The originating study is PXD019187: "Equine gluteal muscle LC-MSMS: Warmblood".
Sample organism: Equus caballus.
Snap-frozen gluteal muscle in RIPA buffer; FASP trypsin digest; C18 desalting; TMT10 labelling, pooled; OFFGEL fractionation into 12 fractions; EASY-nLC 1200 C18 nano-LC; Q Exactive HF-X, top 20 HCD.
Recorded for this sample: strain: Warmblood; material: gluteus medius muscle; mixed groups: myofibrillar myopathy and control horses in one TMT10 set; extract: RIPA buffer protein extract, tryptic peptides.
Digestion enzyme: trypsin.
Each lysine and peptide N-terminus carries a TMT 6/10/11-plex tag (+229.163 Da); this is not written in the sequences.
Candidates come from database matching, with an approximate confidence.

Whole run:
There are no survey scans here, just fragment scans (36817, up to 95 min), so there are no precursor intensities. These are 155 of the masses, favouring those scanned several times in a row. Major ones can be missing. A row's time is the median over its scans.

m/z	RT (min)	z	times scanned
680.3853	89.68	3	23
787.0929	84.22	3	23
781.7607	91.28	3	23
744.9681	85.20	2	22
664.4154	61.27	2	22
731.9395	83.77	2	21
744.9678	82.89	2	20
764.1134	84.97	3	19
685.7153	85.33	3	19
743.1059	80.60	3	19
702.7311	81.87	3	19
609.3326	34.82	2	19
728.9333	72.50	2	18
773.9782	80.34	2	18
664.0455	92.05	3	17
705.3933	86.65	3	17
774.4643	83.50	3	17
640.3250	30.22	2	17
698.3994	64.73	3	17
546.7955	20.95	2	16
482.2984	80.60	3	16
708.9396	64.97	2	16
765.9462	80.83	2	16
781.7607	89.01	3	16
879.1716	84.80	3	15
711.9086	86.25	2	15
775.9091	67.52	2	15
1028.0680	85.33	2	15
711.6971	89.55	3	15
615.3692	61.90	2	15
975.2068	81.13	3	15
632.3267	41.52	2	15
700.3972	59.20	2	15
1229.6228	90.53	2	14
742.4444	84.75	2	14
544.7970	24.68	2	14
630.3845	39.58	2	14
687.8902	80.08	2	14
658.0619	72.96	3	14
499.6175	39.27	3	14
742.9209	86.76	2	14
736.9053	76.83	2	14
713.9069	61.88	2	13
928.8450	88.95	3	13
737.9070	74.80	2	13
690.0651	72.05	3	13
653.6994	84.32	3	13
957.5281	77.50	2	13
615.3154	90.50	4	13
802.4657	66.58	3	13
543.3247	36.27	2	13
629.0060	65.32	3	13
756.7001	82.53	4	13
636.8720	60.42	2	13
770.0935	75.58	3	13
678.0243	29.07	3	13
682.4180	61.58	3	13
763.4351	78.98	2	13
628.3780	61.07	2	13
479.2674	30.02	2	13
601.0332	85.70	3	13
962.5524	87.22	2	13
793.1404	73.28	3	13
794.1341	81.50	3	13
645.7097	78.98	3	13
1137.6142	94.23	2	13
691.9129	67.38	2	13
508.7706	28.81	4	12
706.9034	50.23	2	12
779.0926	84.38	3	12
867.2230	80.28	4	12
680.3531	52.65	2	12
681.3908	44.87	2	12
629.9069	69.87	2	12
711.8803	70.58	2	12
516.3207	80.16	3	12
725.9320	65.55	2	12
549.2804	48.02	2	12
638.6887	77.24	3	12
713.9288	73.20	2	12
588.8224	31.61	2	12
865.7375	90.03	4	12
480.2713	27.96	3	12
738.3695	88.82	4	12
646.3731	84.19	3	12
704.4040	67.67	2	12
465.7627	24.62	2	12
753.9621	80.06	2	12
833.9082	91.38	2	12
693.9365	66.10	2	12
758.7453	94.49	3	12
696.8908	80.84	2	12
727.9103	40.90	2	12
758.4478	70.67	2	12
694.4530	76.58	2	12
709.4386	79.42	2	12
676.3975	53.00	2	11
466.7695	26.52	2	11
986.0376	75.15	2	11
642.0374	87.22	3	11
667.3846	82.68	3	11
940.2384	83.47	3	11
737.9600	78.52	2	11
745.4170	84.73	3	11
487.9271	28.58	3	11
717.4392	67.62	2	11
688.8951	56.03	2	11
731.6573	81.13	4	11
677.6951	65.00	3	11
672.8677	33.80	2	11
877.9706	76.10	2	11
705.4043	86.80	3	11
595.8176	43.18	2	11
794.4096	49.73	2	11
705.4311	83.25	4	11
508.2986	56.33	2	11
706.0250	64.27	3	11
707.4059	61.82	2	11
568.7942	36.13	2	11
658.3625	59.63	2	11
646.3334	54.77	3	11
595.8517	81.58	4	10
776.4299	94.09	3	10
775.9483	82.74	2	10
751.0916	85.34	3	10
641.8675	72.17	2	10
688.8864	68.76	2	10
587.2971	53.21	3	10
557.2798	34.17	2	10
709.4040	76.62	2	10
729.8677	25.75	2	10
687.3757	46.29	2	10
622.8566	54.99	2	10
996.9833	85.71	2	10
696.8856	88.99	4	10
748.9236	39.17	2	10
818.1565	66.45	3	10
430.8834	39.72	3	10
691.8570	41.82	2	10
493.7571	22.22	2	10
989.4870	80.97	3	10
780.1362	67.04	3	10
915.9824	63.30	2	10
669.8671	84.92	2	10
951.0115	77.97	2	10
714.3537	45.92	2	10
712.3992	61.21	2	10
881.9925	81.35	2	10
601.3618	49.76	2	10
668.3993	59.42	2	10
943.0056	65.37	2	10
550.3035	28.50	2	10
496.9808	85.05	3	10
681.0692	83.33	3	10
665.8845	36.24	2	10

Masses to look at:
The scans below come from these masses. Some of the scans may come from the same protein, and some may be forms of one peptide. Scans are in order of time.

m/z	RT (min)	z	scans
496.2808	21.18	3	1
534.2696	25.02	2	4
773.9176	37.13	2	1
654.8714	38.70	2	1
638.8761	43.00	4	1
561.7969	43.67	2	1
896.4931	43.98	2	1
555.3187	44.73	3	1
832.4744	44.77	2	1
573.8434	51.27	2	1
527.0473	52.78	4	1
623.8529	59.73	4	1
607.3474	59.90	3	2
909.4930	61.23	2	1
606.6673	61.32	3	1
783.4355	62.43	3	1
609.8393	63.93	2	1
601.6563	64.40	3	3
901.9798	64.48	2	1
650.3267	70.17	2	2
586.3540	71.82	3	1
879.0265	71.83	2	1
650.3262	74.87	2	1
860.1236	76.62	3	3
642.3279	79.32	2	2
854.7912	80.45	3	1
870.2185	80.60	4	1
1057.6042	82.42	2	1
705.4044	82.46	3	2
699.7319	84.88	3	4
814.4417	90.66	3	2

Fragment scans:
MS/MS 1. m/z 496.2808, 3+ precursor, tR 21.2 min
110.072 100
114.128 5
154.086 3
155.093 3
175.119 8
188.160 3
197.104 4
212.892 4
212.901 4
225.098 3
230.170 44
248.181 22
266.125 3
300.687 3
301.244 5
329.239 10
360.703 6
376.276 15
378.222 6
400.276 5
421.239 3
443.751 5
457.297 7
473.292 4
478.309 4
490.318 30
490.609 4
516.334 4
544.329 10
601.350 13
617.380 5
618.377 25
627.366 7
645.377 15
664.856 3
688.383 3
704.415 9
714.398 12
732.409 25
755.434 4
Sequences that fit: {"VAGSTSHQNK": 0.99}
Explained peaks: {"immonium H": 110.07, "tag ion": 230.17, "y2": 490.32, "b6": 732.41, "y3": 618.38, "y1": 376.28, "b5": 645.38, "y3-17": 601.35, "b6-18": 714.40, "b1": 329.24, "b4": 544.33, "a6": 704.42, "b3": 457.30, "b5-18": 627.37, "y4^2": 378.22, "a5": 617.38, "a1": 301.24, "b2": 400.28, "prec-17^3": 490.61, "y4": 755.43, "a4": 516.33, "y2-17": 473.29, "SH-28 internal": 197.10, "SH internal": 225.10, "HQ internal": 266.13}

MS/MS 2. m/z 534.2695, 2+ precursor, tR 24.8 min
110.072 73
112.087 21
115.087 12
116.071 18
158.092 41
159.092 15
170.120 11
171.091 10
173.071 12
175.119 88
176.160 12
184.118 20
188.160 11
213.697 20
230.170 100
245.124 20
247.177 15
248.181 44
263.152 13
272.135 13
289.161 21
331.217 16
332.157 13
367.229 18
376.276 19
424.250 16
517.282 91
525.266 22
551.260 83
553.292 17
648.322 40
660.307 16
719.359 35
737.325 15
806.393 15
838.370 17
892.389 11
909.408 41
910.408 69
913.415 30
Sequences that fit: {"TADMASSR": 0.99}
Explained peaks: {"tag ion": 230.17, "b3": 517.28, "y1": 175.12, "y5": 551.26, "y1-17": 158.09, "b4": 648.32, "b5": 719.36, "prec-18^2": 525.27, "immonium R-17": 112.09, "y2-17": 245.12, "b1": 331.22, "b6": 806.39, "y7": 737.33, "y3-17": 332.16}

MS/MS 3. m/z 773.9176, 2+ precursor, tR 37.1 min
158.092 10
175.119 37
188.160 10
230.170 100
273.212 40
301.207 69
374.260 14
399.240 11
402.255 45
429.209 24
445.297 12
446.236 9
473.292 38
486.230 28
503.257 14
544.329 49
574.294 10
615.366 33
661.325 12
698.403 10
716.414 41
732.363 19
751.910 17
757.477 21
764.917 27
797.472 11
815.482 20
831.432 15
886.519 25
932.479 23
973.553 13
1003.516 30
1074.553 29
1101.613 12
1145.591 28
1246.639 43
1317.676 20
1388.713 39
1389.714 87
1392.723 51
Sequences that fit: {"ATAAATVASAGPSSR": 0.99}
Explained peaks: {"tag ion": 230.17, "b1": 301.21, "b4": 544.33, "b2": 402.26, "y14": 1246.64, "b6": 716.41, "a1": 273.21, "b3": 473.29, "y1": 175.12, "b5": 615.37, "y11": 1003.52, "y12": 1074.55, "y5-17": 486.23, "y13": 1145.59, "prec-18^2": 764.92, "b8": 886.52, "y4-17": 429.21, "y10": 932.48, "b7": 815.48, "y8": 732.36, "y9": 831.43, "y5": 503.26, "a2": 374.26, "b9": 973.55, "y7": 661.33, "b11": 1101.61, "a3": 445.30, "b7-18": 797.47, "b6-18": 698.40, "y1-17": 158.09, "y6": 574.29, "y4": 446.24}

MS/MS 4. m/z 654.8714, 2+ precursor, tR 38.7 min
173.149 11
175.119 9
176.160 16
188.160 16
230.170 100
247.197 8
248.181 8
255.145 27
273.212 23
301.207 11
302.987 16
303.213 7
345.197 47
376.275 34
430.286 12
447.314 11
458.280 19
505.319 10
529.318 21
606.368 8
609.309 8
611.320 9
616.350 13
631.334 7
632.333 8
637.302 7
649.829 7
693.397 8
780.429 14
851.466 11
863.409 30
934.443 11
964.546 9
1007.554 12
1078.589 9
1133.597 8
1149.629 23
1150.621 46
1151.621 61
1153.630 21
Sequences that fit: {"DIASSTEK": 0.99}
Explained peaks: {"tag ion": 230.17, "b1": 345.20, "y1": 376.28, "b3": 529.32, "b2": 458.28, "y5": 780.43, "b4": 616.35, "a2": 430.29, "y6": 851.47, "y2": 505.32, "y7": 964.55, "y3": 606.37, "y4": 693.40}

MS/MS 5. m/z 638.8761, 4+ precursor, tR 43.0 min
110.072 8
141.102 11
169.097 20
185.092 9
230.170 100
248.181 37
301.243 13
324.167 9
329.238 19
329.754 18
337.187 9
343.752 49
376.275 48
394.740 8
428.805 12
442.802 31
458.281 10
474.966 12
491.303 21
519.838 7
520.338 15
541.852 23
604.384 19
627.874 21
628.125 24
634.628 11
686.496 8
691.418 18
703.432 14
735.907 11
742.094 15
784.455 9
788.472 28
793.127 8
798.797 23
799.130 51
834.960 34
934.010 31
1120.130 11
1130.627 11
Sequences that fit: {"VKPTPTPSRPSGTPSLDK": 0.99}
Explained peaks: {"tag ion": 230.17, "b2^2": 343.75, "y1": 376.28, "y14^2": 834.96, "b4^2": 442.80, "y16^2": 934.01, "y5": 788.47, "b6^2": 541.85, "y2": 491.30, "b1": 329.24, "y3": 604.38, "y4": 691.42, "y17^3": 742.09, "b9-17^2": 703.43, "a1": 301.24, "b9^3": 474.97, "y9": 1130.63, "y12^2": 735.91, "prec-17^4": 634.63, "PS internal": 185.09, "y5^2": 394.74, "b2": 686.50}

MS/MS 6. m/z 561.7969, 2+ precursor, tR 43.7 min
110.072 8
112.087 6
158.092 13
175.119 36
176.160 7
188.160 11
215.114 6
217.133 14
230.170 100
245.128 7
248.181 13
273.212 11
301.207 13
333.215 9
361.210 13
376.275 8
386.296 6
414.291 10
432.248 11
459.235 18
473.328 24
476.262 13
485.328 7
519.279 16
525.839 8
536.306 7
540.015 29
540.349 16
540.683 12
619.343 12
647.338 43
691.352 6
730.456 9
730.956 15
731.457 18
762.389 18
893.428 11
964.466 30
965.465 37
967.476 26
Sequences that fit: {"MASQPFGR": 0.99}
Explained peaks: {"tag ion": 230.17, "b4": 647.34, "y1": 175.12, "y7": 762.39, "y4-17": 459.24, "b3": 519.28, "b1": 361.21, "y4": 476.26, "y1-17": 158.09, "a4": 619.34, "b2": 432.25, "a1": 333.22, "y6": 691.35, "immonium R-17": 112.09, "y2-17": 215.11}

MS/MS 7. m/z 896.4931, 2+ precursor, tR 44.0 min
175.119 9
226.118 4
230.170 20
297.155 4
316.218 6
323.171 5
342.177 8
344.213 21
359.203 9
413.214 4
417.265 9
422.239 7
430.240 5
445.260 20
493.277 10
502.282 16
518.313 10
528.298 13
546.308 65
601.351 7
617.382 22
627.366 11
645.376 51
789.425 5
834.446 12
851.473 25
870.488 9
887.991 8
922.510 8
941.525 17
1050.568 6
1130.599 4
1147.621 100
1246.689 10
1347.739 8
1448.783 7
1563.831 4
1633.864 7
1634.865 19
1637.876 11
Sequences that fit: {"NTTVPGAAPPAGVAPSR": 0.99}
Explained peaks: {"y13": 1147.62, "b3": 546.31, "b4": 645.38, "y9": 851.47, "a4": 617.38, "b1": 344.21, "b2": 445.26, "tag ion": 230.17, "b8": 941.53, "b3-18": 528.30, "y9-17": 834.45, "b4-18": 627.37, "a3": 518.31, "PPAGVA internal": 493.28, "y14": 1246.69, "y3": 359.20, "b7": 870.49, "a2": 417.27, "y1": 175.12, "y3-17": 342.18, "y15": 1347.74, "y10": 922.51, "prec-17^2": 887.99, "PPAGV internal": 422.24, "y16": 1448.78, "a1": 316.22, "y12": 1050.57, "y4": 430.24, "PPAG internal": 323.17, "y4-17": 413.21, "PGAA internal": 297.16, "y13-17": 1130.60, "PGA internal": 226.12}

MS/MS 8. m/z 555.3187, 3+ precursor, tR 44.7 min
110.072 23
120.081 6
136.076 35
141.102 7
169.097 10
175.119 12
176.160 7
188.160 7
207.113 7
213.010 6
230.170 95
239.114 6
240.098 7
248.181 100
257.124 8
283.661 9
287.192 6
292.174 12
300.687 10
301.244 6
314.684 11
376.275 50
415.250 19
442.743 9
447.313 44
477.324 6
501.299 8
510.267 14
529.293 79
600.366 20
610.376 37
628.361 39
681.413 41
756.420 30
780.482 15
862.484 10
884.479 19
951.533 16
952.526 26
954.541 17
Sequences that fit: {"GQNVQQVAYAK": 0.99}
Explained peaks: {"tag ion": 230.17, "b3": 529.29, "y1": 376.28, "y2": 447.31, "y4": 681.41, "b4": 628.36, "y3": 610.38, "immonium Y": 136.08, "b5": 756.42, "a4": 600.37, "b2": 415.25, "b6": 884.48, "y5": 780.48, "QQ internal": 257.12, "a3": 501.30, "b1": 287.19}

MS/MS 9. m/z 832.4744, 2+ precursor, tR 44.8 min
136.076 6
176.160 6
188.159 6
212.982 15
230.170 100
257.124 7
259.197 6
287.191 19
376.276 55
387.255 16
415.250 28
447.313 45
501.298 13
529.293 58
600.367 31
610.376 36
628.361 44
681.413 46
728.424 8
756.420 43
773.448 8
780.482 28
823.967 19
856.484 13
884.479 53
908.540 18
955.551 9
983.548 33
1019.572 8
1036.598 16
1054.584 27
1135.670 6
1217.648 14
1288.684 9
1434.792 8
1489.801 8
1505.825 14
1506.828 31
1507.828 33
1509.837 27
Same neutral mass as scan 8, in a different charge state and at about the same time. Shared peaks include that scan's b4, b5, b6, y1, y2, y3, y4 and y5.
Sequences that fit: {"GQNVQQVAYAK": 0.99}
Explained peaks: {"tag ion": 230.17, "b3": 529.29, "y1": 376.28, "b6": 884.48, "y4": 681.41, "y2": 447.31, "b4": 628.36, "b5": 756.42, "y3": 610.38, "b7": 983.55, "a4": 600.37, "y5": 780.48, "b2": 415.25, "b8": 1054.58, "prec-17^2": 823.97, "b1": 287.19, "y6": 908.54, "y7": 1036.60, "a2": 387.26, "b9": 1217.65, "a3": 501.30, "a6": 856.48, "b10": 1288.68, "a7": 955.55, "a5": 728.42, "y7-17": 1019.57, "QQ internal": 257.12, "a1": 259.20, "immonium Y": 136.08, "y8": 1135.67}

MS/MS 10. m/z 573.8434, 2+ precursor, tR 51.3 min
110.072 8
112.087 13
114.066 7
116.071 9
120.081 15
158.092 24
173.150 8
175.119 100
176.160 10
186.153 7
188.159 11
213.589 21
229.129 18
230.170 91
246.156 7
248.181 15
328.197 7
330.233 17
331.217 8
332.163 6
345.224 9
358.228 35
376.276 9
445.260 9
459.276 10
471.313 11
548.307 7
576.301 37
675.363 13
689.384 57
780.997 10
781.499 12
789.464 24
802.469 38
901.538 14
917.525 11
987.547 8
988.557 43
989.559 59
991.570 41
Sequences that fit: {"QSMILVAR": 0.99}
Explained peaks: {"y1": 175.12, "tag ion": 230.17, "b4": 689.38, "b5": 802.47, "b3": 576.30, "b1": 358.23, "y7": 789.46, "y1-17": 158.09, "y2-17": 229.13, "a1": 330.23, "b6": 901.54, "immonium R-17": 112.09, "y3": 345.22, "b2": 445.26, "y2": 246.16, "y3-17": 328.20, "a3": 548.31, "SMI internal": 332.16}

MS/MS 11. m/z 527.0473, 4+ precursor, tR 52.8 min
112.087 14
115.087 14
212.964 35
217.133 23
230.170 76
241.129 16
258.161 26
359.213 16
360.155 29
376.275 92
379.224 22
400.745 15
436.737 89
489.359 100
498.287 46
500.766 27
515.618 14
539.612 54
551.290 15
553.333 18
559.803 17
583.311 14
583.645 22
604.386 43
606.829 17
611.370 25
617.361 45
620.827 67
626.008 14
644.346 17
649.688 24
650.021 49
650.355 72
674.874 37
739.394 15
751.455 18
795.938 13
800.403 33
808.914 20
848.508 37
Sequences that fit: {"ERLEDQTRPFDLK": 0.99}
Explained peaks: {"y2": 489.36, "y1": 376.28, "b5^2": 436.74, "tag ion": 230.17, "b8-17^2": 620.83, "b11^3": 539.61, "b2-17": 498.29, "y8^2": 617.36, "y3": 604.39, "y9^2": 674.87, "y5": 848.51, "b11-17^2": 800.40, "PFD internal": 360.16, "b6^2": 500.77, "b2^2": 258.16, "b3-17": 611.37, "b4^2": 379.22, "b11^2": 808.91, "y7^2": 553.33, "y4": 751.46, "b1": 359.21, "b7^2": 551.29, "y10^2": 739.39, "immonium R-17": 112.09, "y11^2": 795.94}

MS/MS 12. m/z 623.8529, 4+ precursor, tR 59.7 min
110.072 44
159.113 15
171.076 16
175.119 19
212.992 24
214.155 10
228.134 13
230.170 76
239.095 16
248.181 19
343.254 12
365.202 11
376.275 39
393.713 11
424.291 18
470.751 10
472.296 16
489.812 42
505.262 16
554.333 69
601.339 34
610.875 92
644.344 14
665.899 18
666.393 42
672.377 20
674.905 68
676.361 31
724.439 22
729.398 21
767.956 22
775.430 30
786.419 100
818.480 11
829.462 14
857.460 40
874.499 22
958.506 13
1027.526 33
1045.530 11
Sequences that fit: {"LEEAGGATSVQIEMNKK": 0.99}
Explained peaks: {"b6": 786.42, "y6^2": 610.88, "tag ion": 230.17, "y5^2": 554.33, "y7^2": 674.91, "y4^2": 489.81, "y7-17^2": 666.39, "b7": 857.46, "y1": 376.28, "b3": 601.34, "b9-18": 1027.53, "y8^2": 724.44, "y9^2": 767.96, "b5": 729.40, "b4": 672.38, "y7-18^2": 665.90, "y3^2": 424.29, "b2": 472.30, "a7": 829.46, "b8": 958.51, "VQ internal": 228.13, "b1": 343.25, "y10^2": 818.48, "b9": 1045.53}

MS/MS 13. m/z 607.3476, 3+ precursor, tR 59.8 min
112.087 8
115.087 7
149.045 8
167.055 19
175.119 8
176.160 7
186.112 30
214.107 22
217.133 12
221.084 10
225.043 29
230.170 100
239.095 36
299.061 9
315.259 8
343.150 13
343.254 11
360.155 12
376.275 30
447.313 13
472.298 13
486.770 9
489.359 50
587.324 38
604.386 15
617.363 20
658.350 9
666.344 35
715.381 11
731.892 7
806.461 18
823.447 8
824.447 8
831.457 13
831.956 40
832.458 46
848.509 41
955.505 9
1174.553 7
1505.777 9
Compared with scan 11, the neutral mass is about 285.14 Da lighter. Shared peaks include scan 11's y1, y2, y3, y5 and y8^2. Moved by the same mass, divided by the ion's charge: that scan's b11^2 to 666.34 (b9^2 here).
Sequences that fit: {"LEDQTRPFDLK": 0.99}
Explained peaks: {"tag ion": 230.17, "y2": 489.36, "y5": 848.51, "b3": 587.32, "b9^2": 666.34, "y1": 376.28, "y8^2": 617.36, "y3": 604.39, "b2": 472.30, "PFD internal": 360.16, "b1": 343.25, "b4": 715.38, "b6^2": 486.77, "b6-17": 955.51, "a1": 315.26, "immonium R-17": 112.09}

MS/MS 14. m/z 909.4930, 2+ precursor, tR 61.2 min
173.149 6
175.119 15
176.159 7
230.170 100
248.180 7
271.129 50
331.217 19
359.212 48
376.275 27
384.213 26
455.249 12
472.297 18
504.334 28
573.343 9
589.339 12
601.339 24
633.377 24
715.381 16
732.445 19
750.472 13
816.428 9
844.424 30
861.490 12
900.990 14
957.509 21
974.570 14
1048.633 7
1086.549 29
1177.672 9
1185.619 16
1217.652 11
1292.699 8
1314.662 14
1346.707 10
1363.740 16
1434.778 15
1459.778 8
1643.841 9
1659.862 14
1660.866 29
Sequences that fit: {"ELENELEVEQK": 0.99}
Explained peaks: {"tag ion": 230.17, "b1": 359.21, "b5": 844.42, "b7": 1086.55, "y2": 504.33, "y1": 376.28, "y3": 633.38, "b3": 601.34, "b6": 957.51, "y4": 732.45, "a1": 331.22, "b2": 472.30, "b4": 715.38, "b8": 1185.62, "prec-17^2": 900.99, "b9": 1314.66, "y6": 974.57, "y5": 861.49, "y8": 1217.65, "y9": 1346.71, "a5": 816.43, "a3": 573.34, "y10": 1459.78}

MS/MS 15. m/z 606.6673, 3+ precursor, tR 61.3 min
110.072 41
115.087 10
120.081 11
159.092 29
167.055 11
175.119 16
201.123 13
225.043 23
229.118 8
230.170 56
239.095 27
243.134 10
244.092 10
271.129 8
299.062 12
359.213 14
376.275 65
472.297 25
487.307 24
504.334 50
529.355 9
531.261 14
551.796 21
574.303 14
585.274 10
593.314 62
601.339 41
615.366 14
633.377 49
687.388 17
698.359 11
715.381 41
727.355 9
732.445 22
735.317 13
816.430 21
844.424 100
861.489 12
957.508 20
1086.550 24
The same neutral mass as scan 14, at another charge and at about the same time. The peaks in common include that scan's b5, b6, b7, y1, y2, y3, y4 and y5.
Sequences that fit: {"ELENELEVEQK": 0.99}
Explained peaks: {"b5": 844.42, "y1": 376.28, "tag ion": 230.17, "y2": 504.33, "y3": 633.38, "b4": 715.38, "b3": 601.34, "b2": 472.30, "y2-17": 487.31, "b7": 1086.55, "y4": 732.45, "a5": 816.43, "b6": 957.51, "a4": 687.39, "b1": 359.21, "y3-18": 615.37, "EV-28 internal": 201.12, "y5": 861.49, "b4-17": 698.36, "LE internal": 243.13, "EN internal": 244.09, "EV internal": 229.12}

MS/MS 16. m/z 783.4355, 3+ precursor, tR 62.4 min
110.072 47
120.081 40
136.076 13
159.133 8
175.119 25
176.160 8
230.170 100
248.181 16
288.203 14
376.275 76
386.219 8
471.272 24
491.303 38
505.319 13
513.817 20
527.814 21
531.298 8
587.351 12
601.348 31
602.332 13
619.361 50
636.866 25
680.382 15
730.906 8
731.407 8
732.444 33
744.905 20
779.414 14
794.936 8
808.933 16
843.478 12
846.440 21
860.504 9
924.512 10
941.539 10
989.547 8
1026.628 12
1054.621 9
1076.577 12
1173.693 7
Sequences that fit: {"QRQEIGIFASEQLQDK": 0.98}
Explained peaks: {"tag ion": 230.17, "y1": 376.28, "y3": 619.36, "immonium F": 120.08, "y2": 491.30, "y4": 732.44, "b8^2": 601.35, "b9^2": 636.87, "b6^2": 471.27, "b7^2": 527.81, "b11^2": 744.91, "b12^2": 808.93, "b10^2": 680.38, "y3-17": 602.33, "y5-17": 843.48, "y7": 1076.58, "a7": 1026.63, "b6-17": 924.51, "b6": 941.54, "b7": 1054.62, "y5": 860.50, "b4^2": 386.22, "y6": 989.55}

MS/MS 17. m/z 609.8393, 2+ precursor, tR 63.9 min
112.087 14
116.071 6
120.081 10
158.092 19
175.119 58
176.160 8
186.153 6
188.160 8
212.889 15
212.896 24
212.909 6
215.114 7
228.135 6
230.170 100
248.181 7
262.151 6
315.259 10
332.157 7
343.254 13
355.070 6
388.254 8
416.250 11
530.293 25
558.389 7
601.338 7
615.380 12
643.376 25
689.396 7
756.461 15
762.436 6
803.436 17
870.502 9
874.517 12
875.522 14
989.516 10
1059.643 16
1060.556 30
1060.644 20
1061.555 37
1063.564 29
Sequences that fit: {"WNLLNSSR": 0.99}
Explained peaks: {"tag ion": 230.17, "y1": 175.12, "b2": 530.29, "b3": 643.38, "y1-17": 158.09, "y7": 803.44, "b4": 756.46, "immonium R-17": 112.09, "a3": 615.38, "b1": 416.25, "b5": 870.50, "a1": 388.25, "y6": 689.40, "y3-17": 332.16, "y2": 262.15}

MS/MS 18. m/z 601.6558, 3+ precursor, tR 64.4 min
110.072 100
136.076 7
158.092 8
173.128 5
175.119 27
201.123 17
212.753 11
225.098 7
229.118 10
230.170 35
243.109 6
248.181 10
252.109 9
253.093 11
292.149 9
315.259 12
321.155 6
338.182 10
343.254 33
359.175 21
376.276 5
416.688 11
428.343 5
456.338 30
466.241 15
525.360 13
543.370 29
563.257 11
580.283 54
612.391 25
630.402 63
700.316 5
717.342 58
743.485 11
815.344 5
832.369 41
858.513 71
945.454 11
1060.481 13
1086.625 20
Sequences that fit: {"LLSSLDIDHNQYR": 0.99}
Explained peaks: {"immonium H": 110.07, "b6": 858.51, "b4": 630.40, "y5": 717.34, "y4": 580.28, "y6": 832.37, "tag ion": 230.17, "b1": 343.25, "b2": 456.34, "b3": 543.37, "y1": 175.12, "b4-18": 612.39, "y5^2": 359.18, "b8": 1086.63, "LS internal": 201.12, "y3": 466.24, "b3-18": 525.36, "y8": 1060.48, "a1": 315.26, "y7": 945.45, "y6^2": 416.69, "y4-17": 563.26, "b5": 743.49, "DH internal": 253.09, "LD internal": 229.12, "y2": 338.18, "HN internal": 252.11, "y1-17": 158.09, "immonium Y": 136.08, "DH-28 internal": 225.10, "y2-17": 321.16, "NQ internal": 243.11, "LS-28 internal": 173.13, "y5-17": 700.32, "y6-17": 815.34, "a2": 428.34}

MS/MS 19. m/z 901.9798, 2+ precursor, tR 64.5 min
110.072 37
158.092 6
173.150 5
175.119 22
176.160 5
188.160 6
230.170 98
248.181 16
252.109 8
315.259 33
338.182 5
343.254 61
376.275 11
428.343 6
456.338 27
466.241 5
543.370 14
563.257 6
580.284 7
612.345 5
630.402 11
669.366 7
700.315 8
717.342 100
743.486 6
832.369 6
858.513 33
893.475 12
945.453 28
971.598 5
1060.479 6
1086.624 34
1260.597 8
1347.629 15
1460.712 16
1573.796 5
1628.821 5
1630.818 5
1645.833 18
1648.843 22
The same neutral mass as scan 18, at another charge and at about the same time. The peaks in common include that scan's y1, y2, y3, y4, y5, y6, y7 and y8.
Sequences that fit: {"LLSSLDIDHNQYR": 0.99}
Explained peaks: {"y5": 717.34, "tag ion": 230.17, "b1": 343.25, "immonium H": 110.07, "b8": 1086.62, "b6": 858.51, "a1": 315.26, "y7": 945.45, "b2": 456.34, "y1": 175.12, "y12": 1460.71, "y11": 1347.63, "b3": 543.37, "prec-17^2": 893.48, "b4": 630.40, "y5-17": 700.32, "y10": 1260.60, "HN internal": 252.11, "b10^2": 669.37, "y4": 580.28, "a2": 428.34, "b5": 743.49, "y8": 1060.48, "y4-17": 563.26, "y6": 832.37, "y1-17": 158.09, "y2": 338.18, "b7": 971.60, "b9^2": 612.35, "y3": 466.24}

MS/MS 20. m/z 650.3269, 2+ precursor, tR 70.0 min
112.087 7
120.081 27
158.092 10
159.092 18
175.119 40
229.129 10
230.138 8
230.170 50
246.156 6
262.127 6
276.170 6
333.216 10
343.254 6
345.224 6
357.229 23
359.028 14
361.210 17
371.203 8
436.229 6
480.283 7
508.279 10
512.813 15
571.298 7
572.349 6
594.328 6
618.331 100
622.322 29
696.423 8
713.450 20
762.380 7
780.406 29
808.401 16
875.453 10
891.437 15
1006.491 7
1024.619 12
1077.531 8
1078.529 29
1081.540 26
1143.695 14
Sequences that fit: {"MFNWM(ox)VAR": 0.99}
Explained peaks: {"prec-64^2": 618.33, "tag ion": 230.17, "y1": 175.12, "a4": 780.41, "b3": 622.32, "immonium F": 120.08, "immonium W": 159.09, "b1": 361.21, "b4": 808.40, "b5-64": 891.44, "y1-17": 158.09, "b2": 508.28, "y2-17": 229.13, "a1": 333.22, "y7-64": 875.45, "a2": 480.28, "immonium R-17": 112.09, "y3": 345.22, "a3": 594.33, "y2": 246.16}

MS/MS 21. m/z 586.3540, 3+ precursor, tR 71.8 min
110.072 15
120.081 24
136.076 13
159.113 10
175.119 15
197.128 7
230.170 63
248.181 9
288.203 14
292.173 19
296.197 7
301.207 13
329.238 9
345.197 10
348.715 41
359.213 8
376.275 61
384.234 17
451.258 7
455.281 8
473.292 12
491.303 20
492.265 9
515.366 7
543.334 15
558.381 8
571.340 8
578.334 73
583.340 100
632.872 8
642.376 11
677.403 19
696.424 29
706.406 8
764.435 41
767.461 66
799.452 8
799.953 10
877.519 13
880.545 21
Sequences that fit: {"APGQLALLSVSDK": 0.99}
Explained peaks: {"b4": 583.34, "y3": 578.33, "b6": 767.46, "tag ion": 230.17, "y1": 376.28, "y5": 764.44, "b5": 696.42, "b7": 880.55, "y2": 491.30, "y4": 677.40, "y6": 877.52, "b1": 301.21, "y2-18": 473.29, "b3": 455.28}

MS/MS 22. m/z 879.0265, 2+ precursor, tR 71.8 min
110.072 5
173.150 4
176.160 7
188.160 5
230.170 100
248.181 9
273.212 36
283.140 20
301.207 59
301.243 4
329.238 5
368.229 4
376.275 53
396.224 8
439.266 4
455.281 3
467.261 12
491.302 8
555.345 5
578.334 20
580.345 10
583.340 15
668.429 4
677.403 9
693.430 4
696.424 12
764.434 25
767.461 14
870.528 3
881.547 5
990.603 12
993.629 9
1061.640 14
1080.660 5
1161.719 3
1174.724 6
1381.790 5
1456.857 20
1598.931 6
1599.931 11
Same neutral mass as scan 21, in a different charge state and at about the same time. Shared peaks include scan 21's b4, b5, b6, y1, y2, y3, y4 and y5.
Sequences that fit: {"APGQLALLSVSDK": 0.99}
Explained peaks: {"tag ion": 230.17, "b1": 301.21, "y1": 376.28, "a1": 273.21, "y5": 764.43, "PGQ internal": 283.14, "y12": 1456.86, "y3": 578.33, "b4": 583.34, "b6": 767.46, "y8": 1061.64, "y7": 990.60, "PGQLA internal": 467.26, "b5": 696.42, "PGQLAL internal": 580.35, "y4": 677.40, "b8": 993.63, "PGQL internal": 396.22, "y2": 491.30, "y9": 1174.72, "a4": 555.35, "b9": 1080.66, "b12": 1381.79, "y6^2": 439.27, "a5": 668.43, "b3": 455.28, "b10-18": 1161.72}

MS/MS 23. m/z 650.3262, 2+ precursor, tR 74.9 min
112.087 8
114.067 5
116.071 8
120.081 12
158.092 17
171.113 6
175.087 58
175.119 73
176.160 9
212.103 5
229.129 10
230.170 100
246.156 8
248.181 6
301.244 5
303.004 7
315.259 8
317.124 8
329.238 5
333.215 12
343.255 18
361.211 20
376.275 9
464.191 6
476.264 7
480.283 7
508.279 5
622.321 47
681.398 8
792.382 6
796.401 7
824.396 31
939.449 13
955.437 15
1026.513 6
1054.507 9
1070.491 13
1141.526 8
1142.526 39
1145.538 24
The same precursor as scan 20, but 5 min later. Recurring here: scan 20's b1, b2, b3, y1 and y2.
Sequences that fit: {"MFNWM(ox)VAR": 0.50, "MFNW(ox)MVAR": 0.45}
Same sequence; the site is what is uncertain.
Explained peaks (first sequence): {"tag ion": 230.17, "y1": 175.12, "b3": 622.32, "b1": 361.21, "y1-17": 158.09, "b5": 955.44, "y7": 939.45, "immonium F": 120.08, "a1": 333.22, "y2-17": 229.13, "b6": 1054.51, "y2": 246.16, "immonium R-17": 112.09, "a2": 480.28, "a6": 1026.51, "y6": 792.38, "b2": 508.28}

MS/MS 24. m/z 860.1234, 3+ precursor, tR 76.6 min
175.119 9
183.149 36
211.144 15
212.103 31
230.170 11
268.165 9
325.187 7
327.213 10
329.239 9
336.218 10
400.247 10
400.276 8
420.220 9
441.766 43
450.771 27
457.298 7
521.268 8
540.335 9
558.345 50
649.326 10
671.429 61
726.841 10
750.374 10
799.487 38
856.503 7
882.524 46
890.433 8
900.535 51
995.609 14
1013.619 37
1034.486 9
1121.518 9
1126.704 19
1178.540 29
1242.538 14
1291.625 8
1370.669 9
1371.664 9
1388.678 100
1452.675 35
Sequences that fit: {"VAGTLQTLIPLGSGSGM(ox)TQTSSAR": 0.99}
Explained peaks: {"y15-64": 1388.68, "b5": 671.43, "b7": 900.54, "b4": 558.35, "b7-18": 882.52, "b6": 799.49, "b8": 1013.62, "IP-28 internal": 183.15, "y15": 1452.68, "y13-64": 1178.54, "b9": 1126.70, "IP internal": 211.14, "y13": 1242.54, "b8-18": 995.61, "tag ion": 230.17, "y6": 649.33, "y7": 750.37, "y15^2": 726.84, "y1": 175.12, "y4": 420.22, "b4-18": 540.34, "PLG internal": 268.17, "y11-64": 1034.49, "b1": 329.24, "y12-64": 1121.52, "y9-64": 890.43, "y5": 521.27, "y14-64": 1291.63, "b2": 400.28, "b3": 457.30}

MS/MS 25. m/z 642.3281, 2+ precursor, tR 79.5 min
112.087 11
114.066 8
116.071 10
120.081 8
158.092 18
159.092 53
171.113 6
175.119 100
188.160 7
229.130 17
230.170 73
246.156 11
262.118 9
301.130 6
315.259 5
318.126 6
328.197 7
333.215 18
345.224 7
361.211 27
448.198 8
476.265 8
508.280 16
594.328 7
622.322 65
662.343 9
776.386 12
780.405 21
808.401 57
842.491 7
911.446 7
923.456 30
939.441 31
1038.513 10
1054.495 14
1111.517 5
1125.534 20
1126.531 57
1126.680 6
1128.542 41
Relative to scan 20, this peptide measures about 16.00 Da lighter. Shared peaks include scan 20's b1, b2, b3, b4, y1, y2 and y3.
Sequences that fit: {"MFNWMVAR": 0.99}
Explained peaks: {"y1": 175.12, "tag ion": 230.17, "b3": 622.32, "b4": 808.40, "immonium W": 159.09, "b5": 939.44, "y7": 923.46, "b1": 361.21, "a4": 780.41, "a1": 333.22, "y1-17": 158.09, "y2-17": 229.13, "b2": 508.28, "y6": 776.39, "y2": 246.16, "immonium R-17": 112.09, "b6": 1038.51, "y5": 662.34, "FN internal": 262.12, "FNW internal": 448.20, "y4": 476.27, "immonium F": 120.08, "a3": 594.33, "a5": 911.45, "y3": 345.22, "y3-17": 328.20, "VA internal": 171.11, "WM internal": 318.13, "NW internal": 301.13}

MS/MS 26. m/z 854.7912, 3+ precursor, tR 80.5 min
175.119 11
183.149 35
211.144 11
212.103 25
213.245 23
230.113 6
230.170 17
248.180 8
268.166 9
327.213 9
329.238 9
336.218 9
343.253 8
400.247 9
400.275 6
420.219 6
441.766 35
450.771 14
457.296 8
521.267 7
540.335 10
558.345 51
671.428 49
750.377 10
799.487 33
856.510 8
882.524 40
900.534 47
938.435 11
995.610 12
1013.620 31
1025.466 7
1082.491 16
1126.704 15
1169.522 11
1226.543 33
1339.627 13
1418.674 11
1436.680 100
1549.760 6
Against scan 24, the neutral mass is about 16.00 Da lighter. Recurring here: that scan's b6, b7, b8, b9, y1, y4, y5 and y7. Moved by the same mass: scan 24's y13 to 1226.54, y15 to 1436.68.
Sequences that fit: {"VAGTLQTLIPLGSGSGMTQTSSAR": 0.99}
Explained peaks: {"y15": 1436.68, "b4": 558.35, "b5": 671.43, "b7": 900.53, "b7-18": 882.52, "IP-28 internal": 183.15, "y13": 1226.54, "b6": 799.49, "b8": 1013.62, "QT-18 internal": 212.10, "tag ion": 230.17, "y11": 1082.49, "b9": 1126.70, "y14": 1339.63, "b8-18": 995.61, "IP internal": 211.14, "y1": 175.12, "y9": 938.44, "y12": 1169.52, "y15-18": 1418.67, "b4-18": 540.34, "y7": 750.38, "b1": 329.24, "PLG internal": 268.17, "b3": 457.30, "y5": 521.27, "y10": 1025.47, "y4": 420.22, "b2": 400.28, "y16": 1549.76, "QT internal": 230.11}

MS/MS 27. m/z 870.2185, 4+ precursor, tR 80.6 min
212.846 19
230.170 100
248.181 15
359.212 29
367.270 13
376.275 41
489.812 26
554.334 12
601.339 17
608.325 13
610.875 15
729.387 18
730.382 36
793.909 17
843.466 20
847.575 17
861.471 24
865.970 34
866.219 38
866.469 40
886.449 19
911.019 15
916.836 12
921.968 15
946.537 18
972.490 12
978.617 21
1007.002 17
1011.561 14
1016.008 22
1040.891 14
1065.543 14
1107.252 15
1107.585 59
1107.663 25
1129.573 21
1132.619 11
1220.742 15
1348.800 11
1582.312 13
Relative to scan 12, the neutral mass is about 985.46 Da heavier. Shared peaks include that scan's y1, y4^2, y5^2 and y6^2.
Sequences that fit: {"ELEEISERLEEAGGATSVQIEMNKK": 0.99}
Explained peaks: {"tag ion": 230.17, "y1": 376.28, "prec-17^4 M+2": 866.47, "prec-17^4 M+1": 866.22, "b4": 730.38, "prec-17^4": 865.97, "b1": 359.21, "y4^2": 489.81, "y5": 1107.66, "b17^2": 1016.01, "b19^2": 1129.57, "y4": 978.62, "b5": 843.47, "b14^2": 886.45, "b10^2": 729.39, "y14^2": 946.54, "b17-18^2": 1007.00, "b3": 601.34, "b11^2": 793.91, "y3": 847.58, "b15^2": 921.97, "y6": 1220.74, "y13^2": 911.02, "y6^2": 610.88, "b18^2": 1065.54, "b8^2": 608.33, "y2^2": 367.27, "y5^2": 554.33, "y21^3": 916.84, "b16^2": 972.49, "y7": 1348.80}

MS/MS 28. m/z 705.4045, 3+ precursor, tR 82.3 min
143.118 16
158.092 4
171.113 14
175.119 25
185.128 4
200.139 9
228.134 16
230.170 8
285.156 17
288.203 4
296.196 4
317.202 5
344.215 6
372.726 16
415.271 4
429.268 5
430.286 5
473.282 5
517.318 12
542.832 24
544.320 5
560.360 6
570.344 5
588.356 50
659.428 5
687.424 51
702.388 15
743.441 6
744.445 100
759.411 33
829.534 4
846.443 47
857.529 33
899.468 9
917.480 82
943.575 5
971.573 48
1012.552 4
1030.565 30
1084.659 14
Sequences that fit: {"SLSAVGLNLIASGGTANALR": 0.99}
Explained peaks: {"b6": 744.45, "y10": 917.48, "b5": 687.42, "b4": 588.36, "b8": 971.57, "y9": 846.44, "b7": 857.53, "y8": 759.41, "y11": 1030.57, "y1": 175.12, "GLN internal": 285.16, "LN internal": 228.13, "AV-28 internal": 143.12, "y7": 702.39, "AV internal": 171.11, "b9": 1084.66, "b3": 517.32, "y10-18": 899.47, "LN-28 internal": 200.14, "tag ion": 230.17, "a4": 560.36, "a5": 659.43, "y5": 544.32, "b1": 317.20, "a8": 943.58, "y4": 473.28, "b2": 430.29, "b4-18": 570.34, "y2": 288.20, "y1-17": 158.09, "y11-18": 1012.55, "IA internal": 185.13, "a7": 829.53}

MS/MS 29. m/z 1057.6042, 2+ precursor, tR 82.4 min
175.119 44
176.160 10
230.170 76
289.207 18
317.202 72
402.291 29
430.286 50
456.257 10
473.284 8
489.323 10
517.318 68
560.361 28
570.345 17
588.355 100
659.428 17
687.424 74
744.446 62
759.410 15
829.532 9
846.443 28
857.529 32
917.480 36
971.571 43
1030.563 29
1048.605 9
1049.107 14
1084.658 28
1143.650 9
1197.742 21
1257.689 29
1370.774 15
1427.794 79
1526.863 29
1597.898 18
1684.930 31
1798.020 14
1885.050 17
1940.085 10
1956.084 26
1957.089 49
Same neutral mass as scan 28, in a different charge state and at about the same time. The peaks in common include scan 28's b8, b9, y1, y4, y8, y9, y10 and y11.
Sequences that fit: {"SLSAVGLNLIASGGTANALR": 0.99}
Explained peaks: {"b4": 588.36, "y15": 1427.79, "tag ion": 230.17, "b5": 687.42, "b1": 317.20, "b3": 517.32, "b6": 744.45, "b2": 430.29, "y1": 175.12, "b8": 971.57, "y10": 917.48, "b7": 857.53, "y18": 1684.93, "y11": 1030.56, "y13": 1257.69, "a2": 402.29, "y16": 1526.86, "a4": 560.36, "b9": 1084.66, "y9": 846.44, "b10": 1197.74, "y17": 1597.90, "a1": 289.21, "b4-18": 570.35, "a5": 659.43, "y14": 1370.77, "y8": 759.41, "prec-18^2 M+1": 1049.11, "y19": 1798.02, "y4-17": 456.26, "a3": 489.32, "b19": 1940.09, "prec-18^2": 1048.61, "a7": 829.53, "y12": 1143.65, "y4": 473.28}

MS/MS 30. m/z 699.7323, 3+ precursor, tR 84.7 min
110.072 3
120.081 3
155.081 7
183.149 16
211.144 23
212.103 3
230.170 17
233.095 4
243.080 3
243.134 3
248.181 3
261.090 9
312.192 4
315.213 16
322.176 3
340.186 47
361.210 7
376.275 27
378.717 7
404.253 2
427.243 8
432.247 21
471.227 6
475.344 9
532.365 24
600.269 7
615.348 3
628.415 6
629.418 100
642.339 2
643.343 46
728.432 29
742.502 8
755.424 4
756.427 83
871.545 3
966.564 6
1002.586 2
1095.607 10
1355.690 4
Sequences that fit: {"FDHALVSVQQGPRGK": 0.60}
Explained peaks: {"y1": 376.28, "tag ion": 230.17, "y6": 871.55, "immonium F": 120.08, "immonium H": 110.07}

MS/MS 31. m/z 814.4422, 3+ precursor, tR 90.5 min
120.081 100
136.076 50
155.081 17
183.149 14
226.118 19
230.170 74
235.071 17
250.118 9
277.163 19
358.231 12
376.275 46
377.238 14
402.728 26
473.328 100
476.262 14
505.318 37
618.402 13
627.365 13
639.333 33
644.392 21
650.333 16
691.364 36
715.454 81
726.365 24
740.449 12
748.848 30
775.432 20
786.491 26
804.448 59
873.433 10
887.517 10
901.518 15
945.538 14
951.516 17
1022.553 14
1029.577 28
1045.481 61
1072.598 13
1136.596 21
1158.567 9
Sequences that fit: {"M(ox)LSNLFANYLGADAPIEK": 0.99}
Explained peaks: {"immonium F": 120.08, "y4": 715.45, "tag ion": 230.17, "b5": 804.45, "immonium Y": 136.08, "y1": 376.28, "y2": 505.32, "b4": 691.36, "y8": 1029.58, "y5": 786.49, "b8": 1136.60, "b6": 951.52, "y6": 901.52, "b7": 1022.55, "b4-64": 627.37, "y3": 618.40, "b8-64": 1072.60, "b5-64": 740.45, "y4^2": 358.23, "b6-64": 887.52}

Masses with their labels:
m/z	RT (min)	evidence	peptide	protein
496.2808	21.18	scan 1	VAGSTSHQNK	MAP4
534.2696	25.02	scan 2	TADMASSR	MAP4
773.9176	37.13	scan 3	ATAAATVASAGPSSR	MAP4
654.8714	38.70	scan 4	DIASSTEK	MAP4
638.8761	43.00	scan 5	VKPTPTPSRPSGTPSLDK	MAP4
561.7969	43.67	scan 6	MASQPFGR	EEF2K
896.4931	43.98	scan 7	NTTVPGAAPPAGVAPSR	MAP4
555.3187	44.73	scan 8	GQNVQQVAYAK	MYH7
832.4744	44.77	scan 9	GQNVQQVAYAK	MYH7
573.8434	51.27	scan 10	QSMILVAR	EEF2K
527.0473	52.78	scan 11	ERLEDQTRPFDLK	MYH7
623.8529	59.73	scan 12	LEEAGGATSVQIEMNKK	MYH7
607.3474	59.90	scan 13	LEDQTRPFDLK	MYH7
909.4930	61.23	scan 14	ELENELEVEQK	MYH7
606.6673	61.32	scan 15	ELENELEVEQK	MYH7
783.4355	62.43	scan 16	QRQEIGIFASEQLQDK	MAP4
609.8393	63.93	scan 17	WNLLNSSR	EEF2K
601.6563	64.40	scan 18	LLSSLDIDHNQYR	MYH7
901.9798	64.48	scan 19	LLSSLDIDHNQYR	MYH7
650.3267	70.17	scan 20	MFNWM(ox)VAR	MYH7
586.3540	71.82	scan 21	APGQLALLSVSDK	ATIC
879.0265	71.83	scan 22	APGQLALLSVSDK	ATIC
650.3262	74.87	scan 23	MFNWM(ox)VAR (site uncertain)	MYH7
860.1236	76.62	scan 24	VAGTLQTLIPLGSGSGM(ox)TQTSSAR	MAP4
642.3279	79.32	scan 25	MFNWMVAR	MYH7
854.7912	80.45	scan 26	VAGTLQTLIPLGSGSGMTQTSSAR	MAP4
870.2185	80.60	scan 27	ELEEISERLEEAGGATSVQIEMNKK	MYH7
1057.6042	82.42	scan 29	SLSAVGLNLIASGGTANALR	ATIC
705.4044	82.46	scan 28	SLSAVGLNLIASGGTANALR	ATIC
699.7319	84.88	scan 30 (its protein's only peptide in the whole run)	FDHALVSVQQGPRGK (uncertain)	CASTOR2, if the peptide is right (rests on one peptide)
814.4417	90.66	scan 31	M(ox)LSNLFANYLGADAPIEK	MYH7

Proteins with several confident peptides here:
- Scans 1, 2, 3, 4, 5, 7, 16, 24 and 26: 8 peptides of Microtubule-associated protein (MAP4, A0A3Q2LJQ0). These scans cover residues 245-252, 395-402, 966-981, 1092-1115, 1191-1200, 1879-1893 and 1941-1975 of its 2221 residues.
- Scans 6, 10 and 17: 3 peptides of Eukaryotic elongation factor 2 kinase (EEF2K, F6T489). These scans cover residues 133-140, 486-493 and 615-622 of its 729 residues.
- Scans 8, 9, 11, 12, 13, 14, 15, 18, 19, 20, 23, 25, 27 and 31: 9 peptides of Myosin-7 (MYH7, Q8MJU9). These scans cover residues 22-34, 414-424, 435-442, 616-633, 745-757, 1142-1166 and 1821-1831 of its 1935 residues.
- Scans 21, 22, 28 and 29: 2 peptides of Bifunctional purine biosynthesis protein ATIC (ATIC, F7C555). These scans cover residues 2-14 and 23-42 of its 618 residues.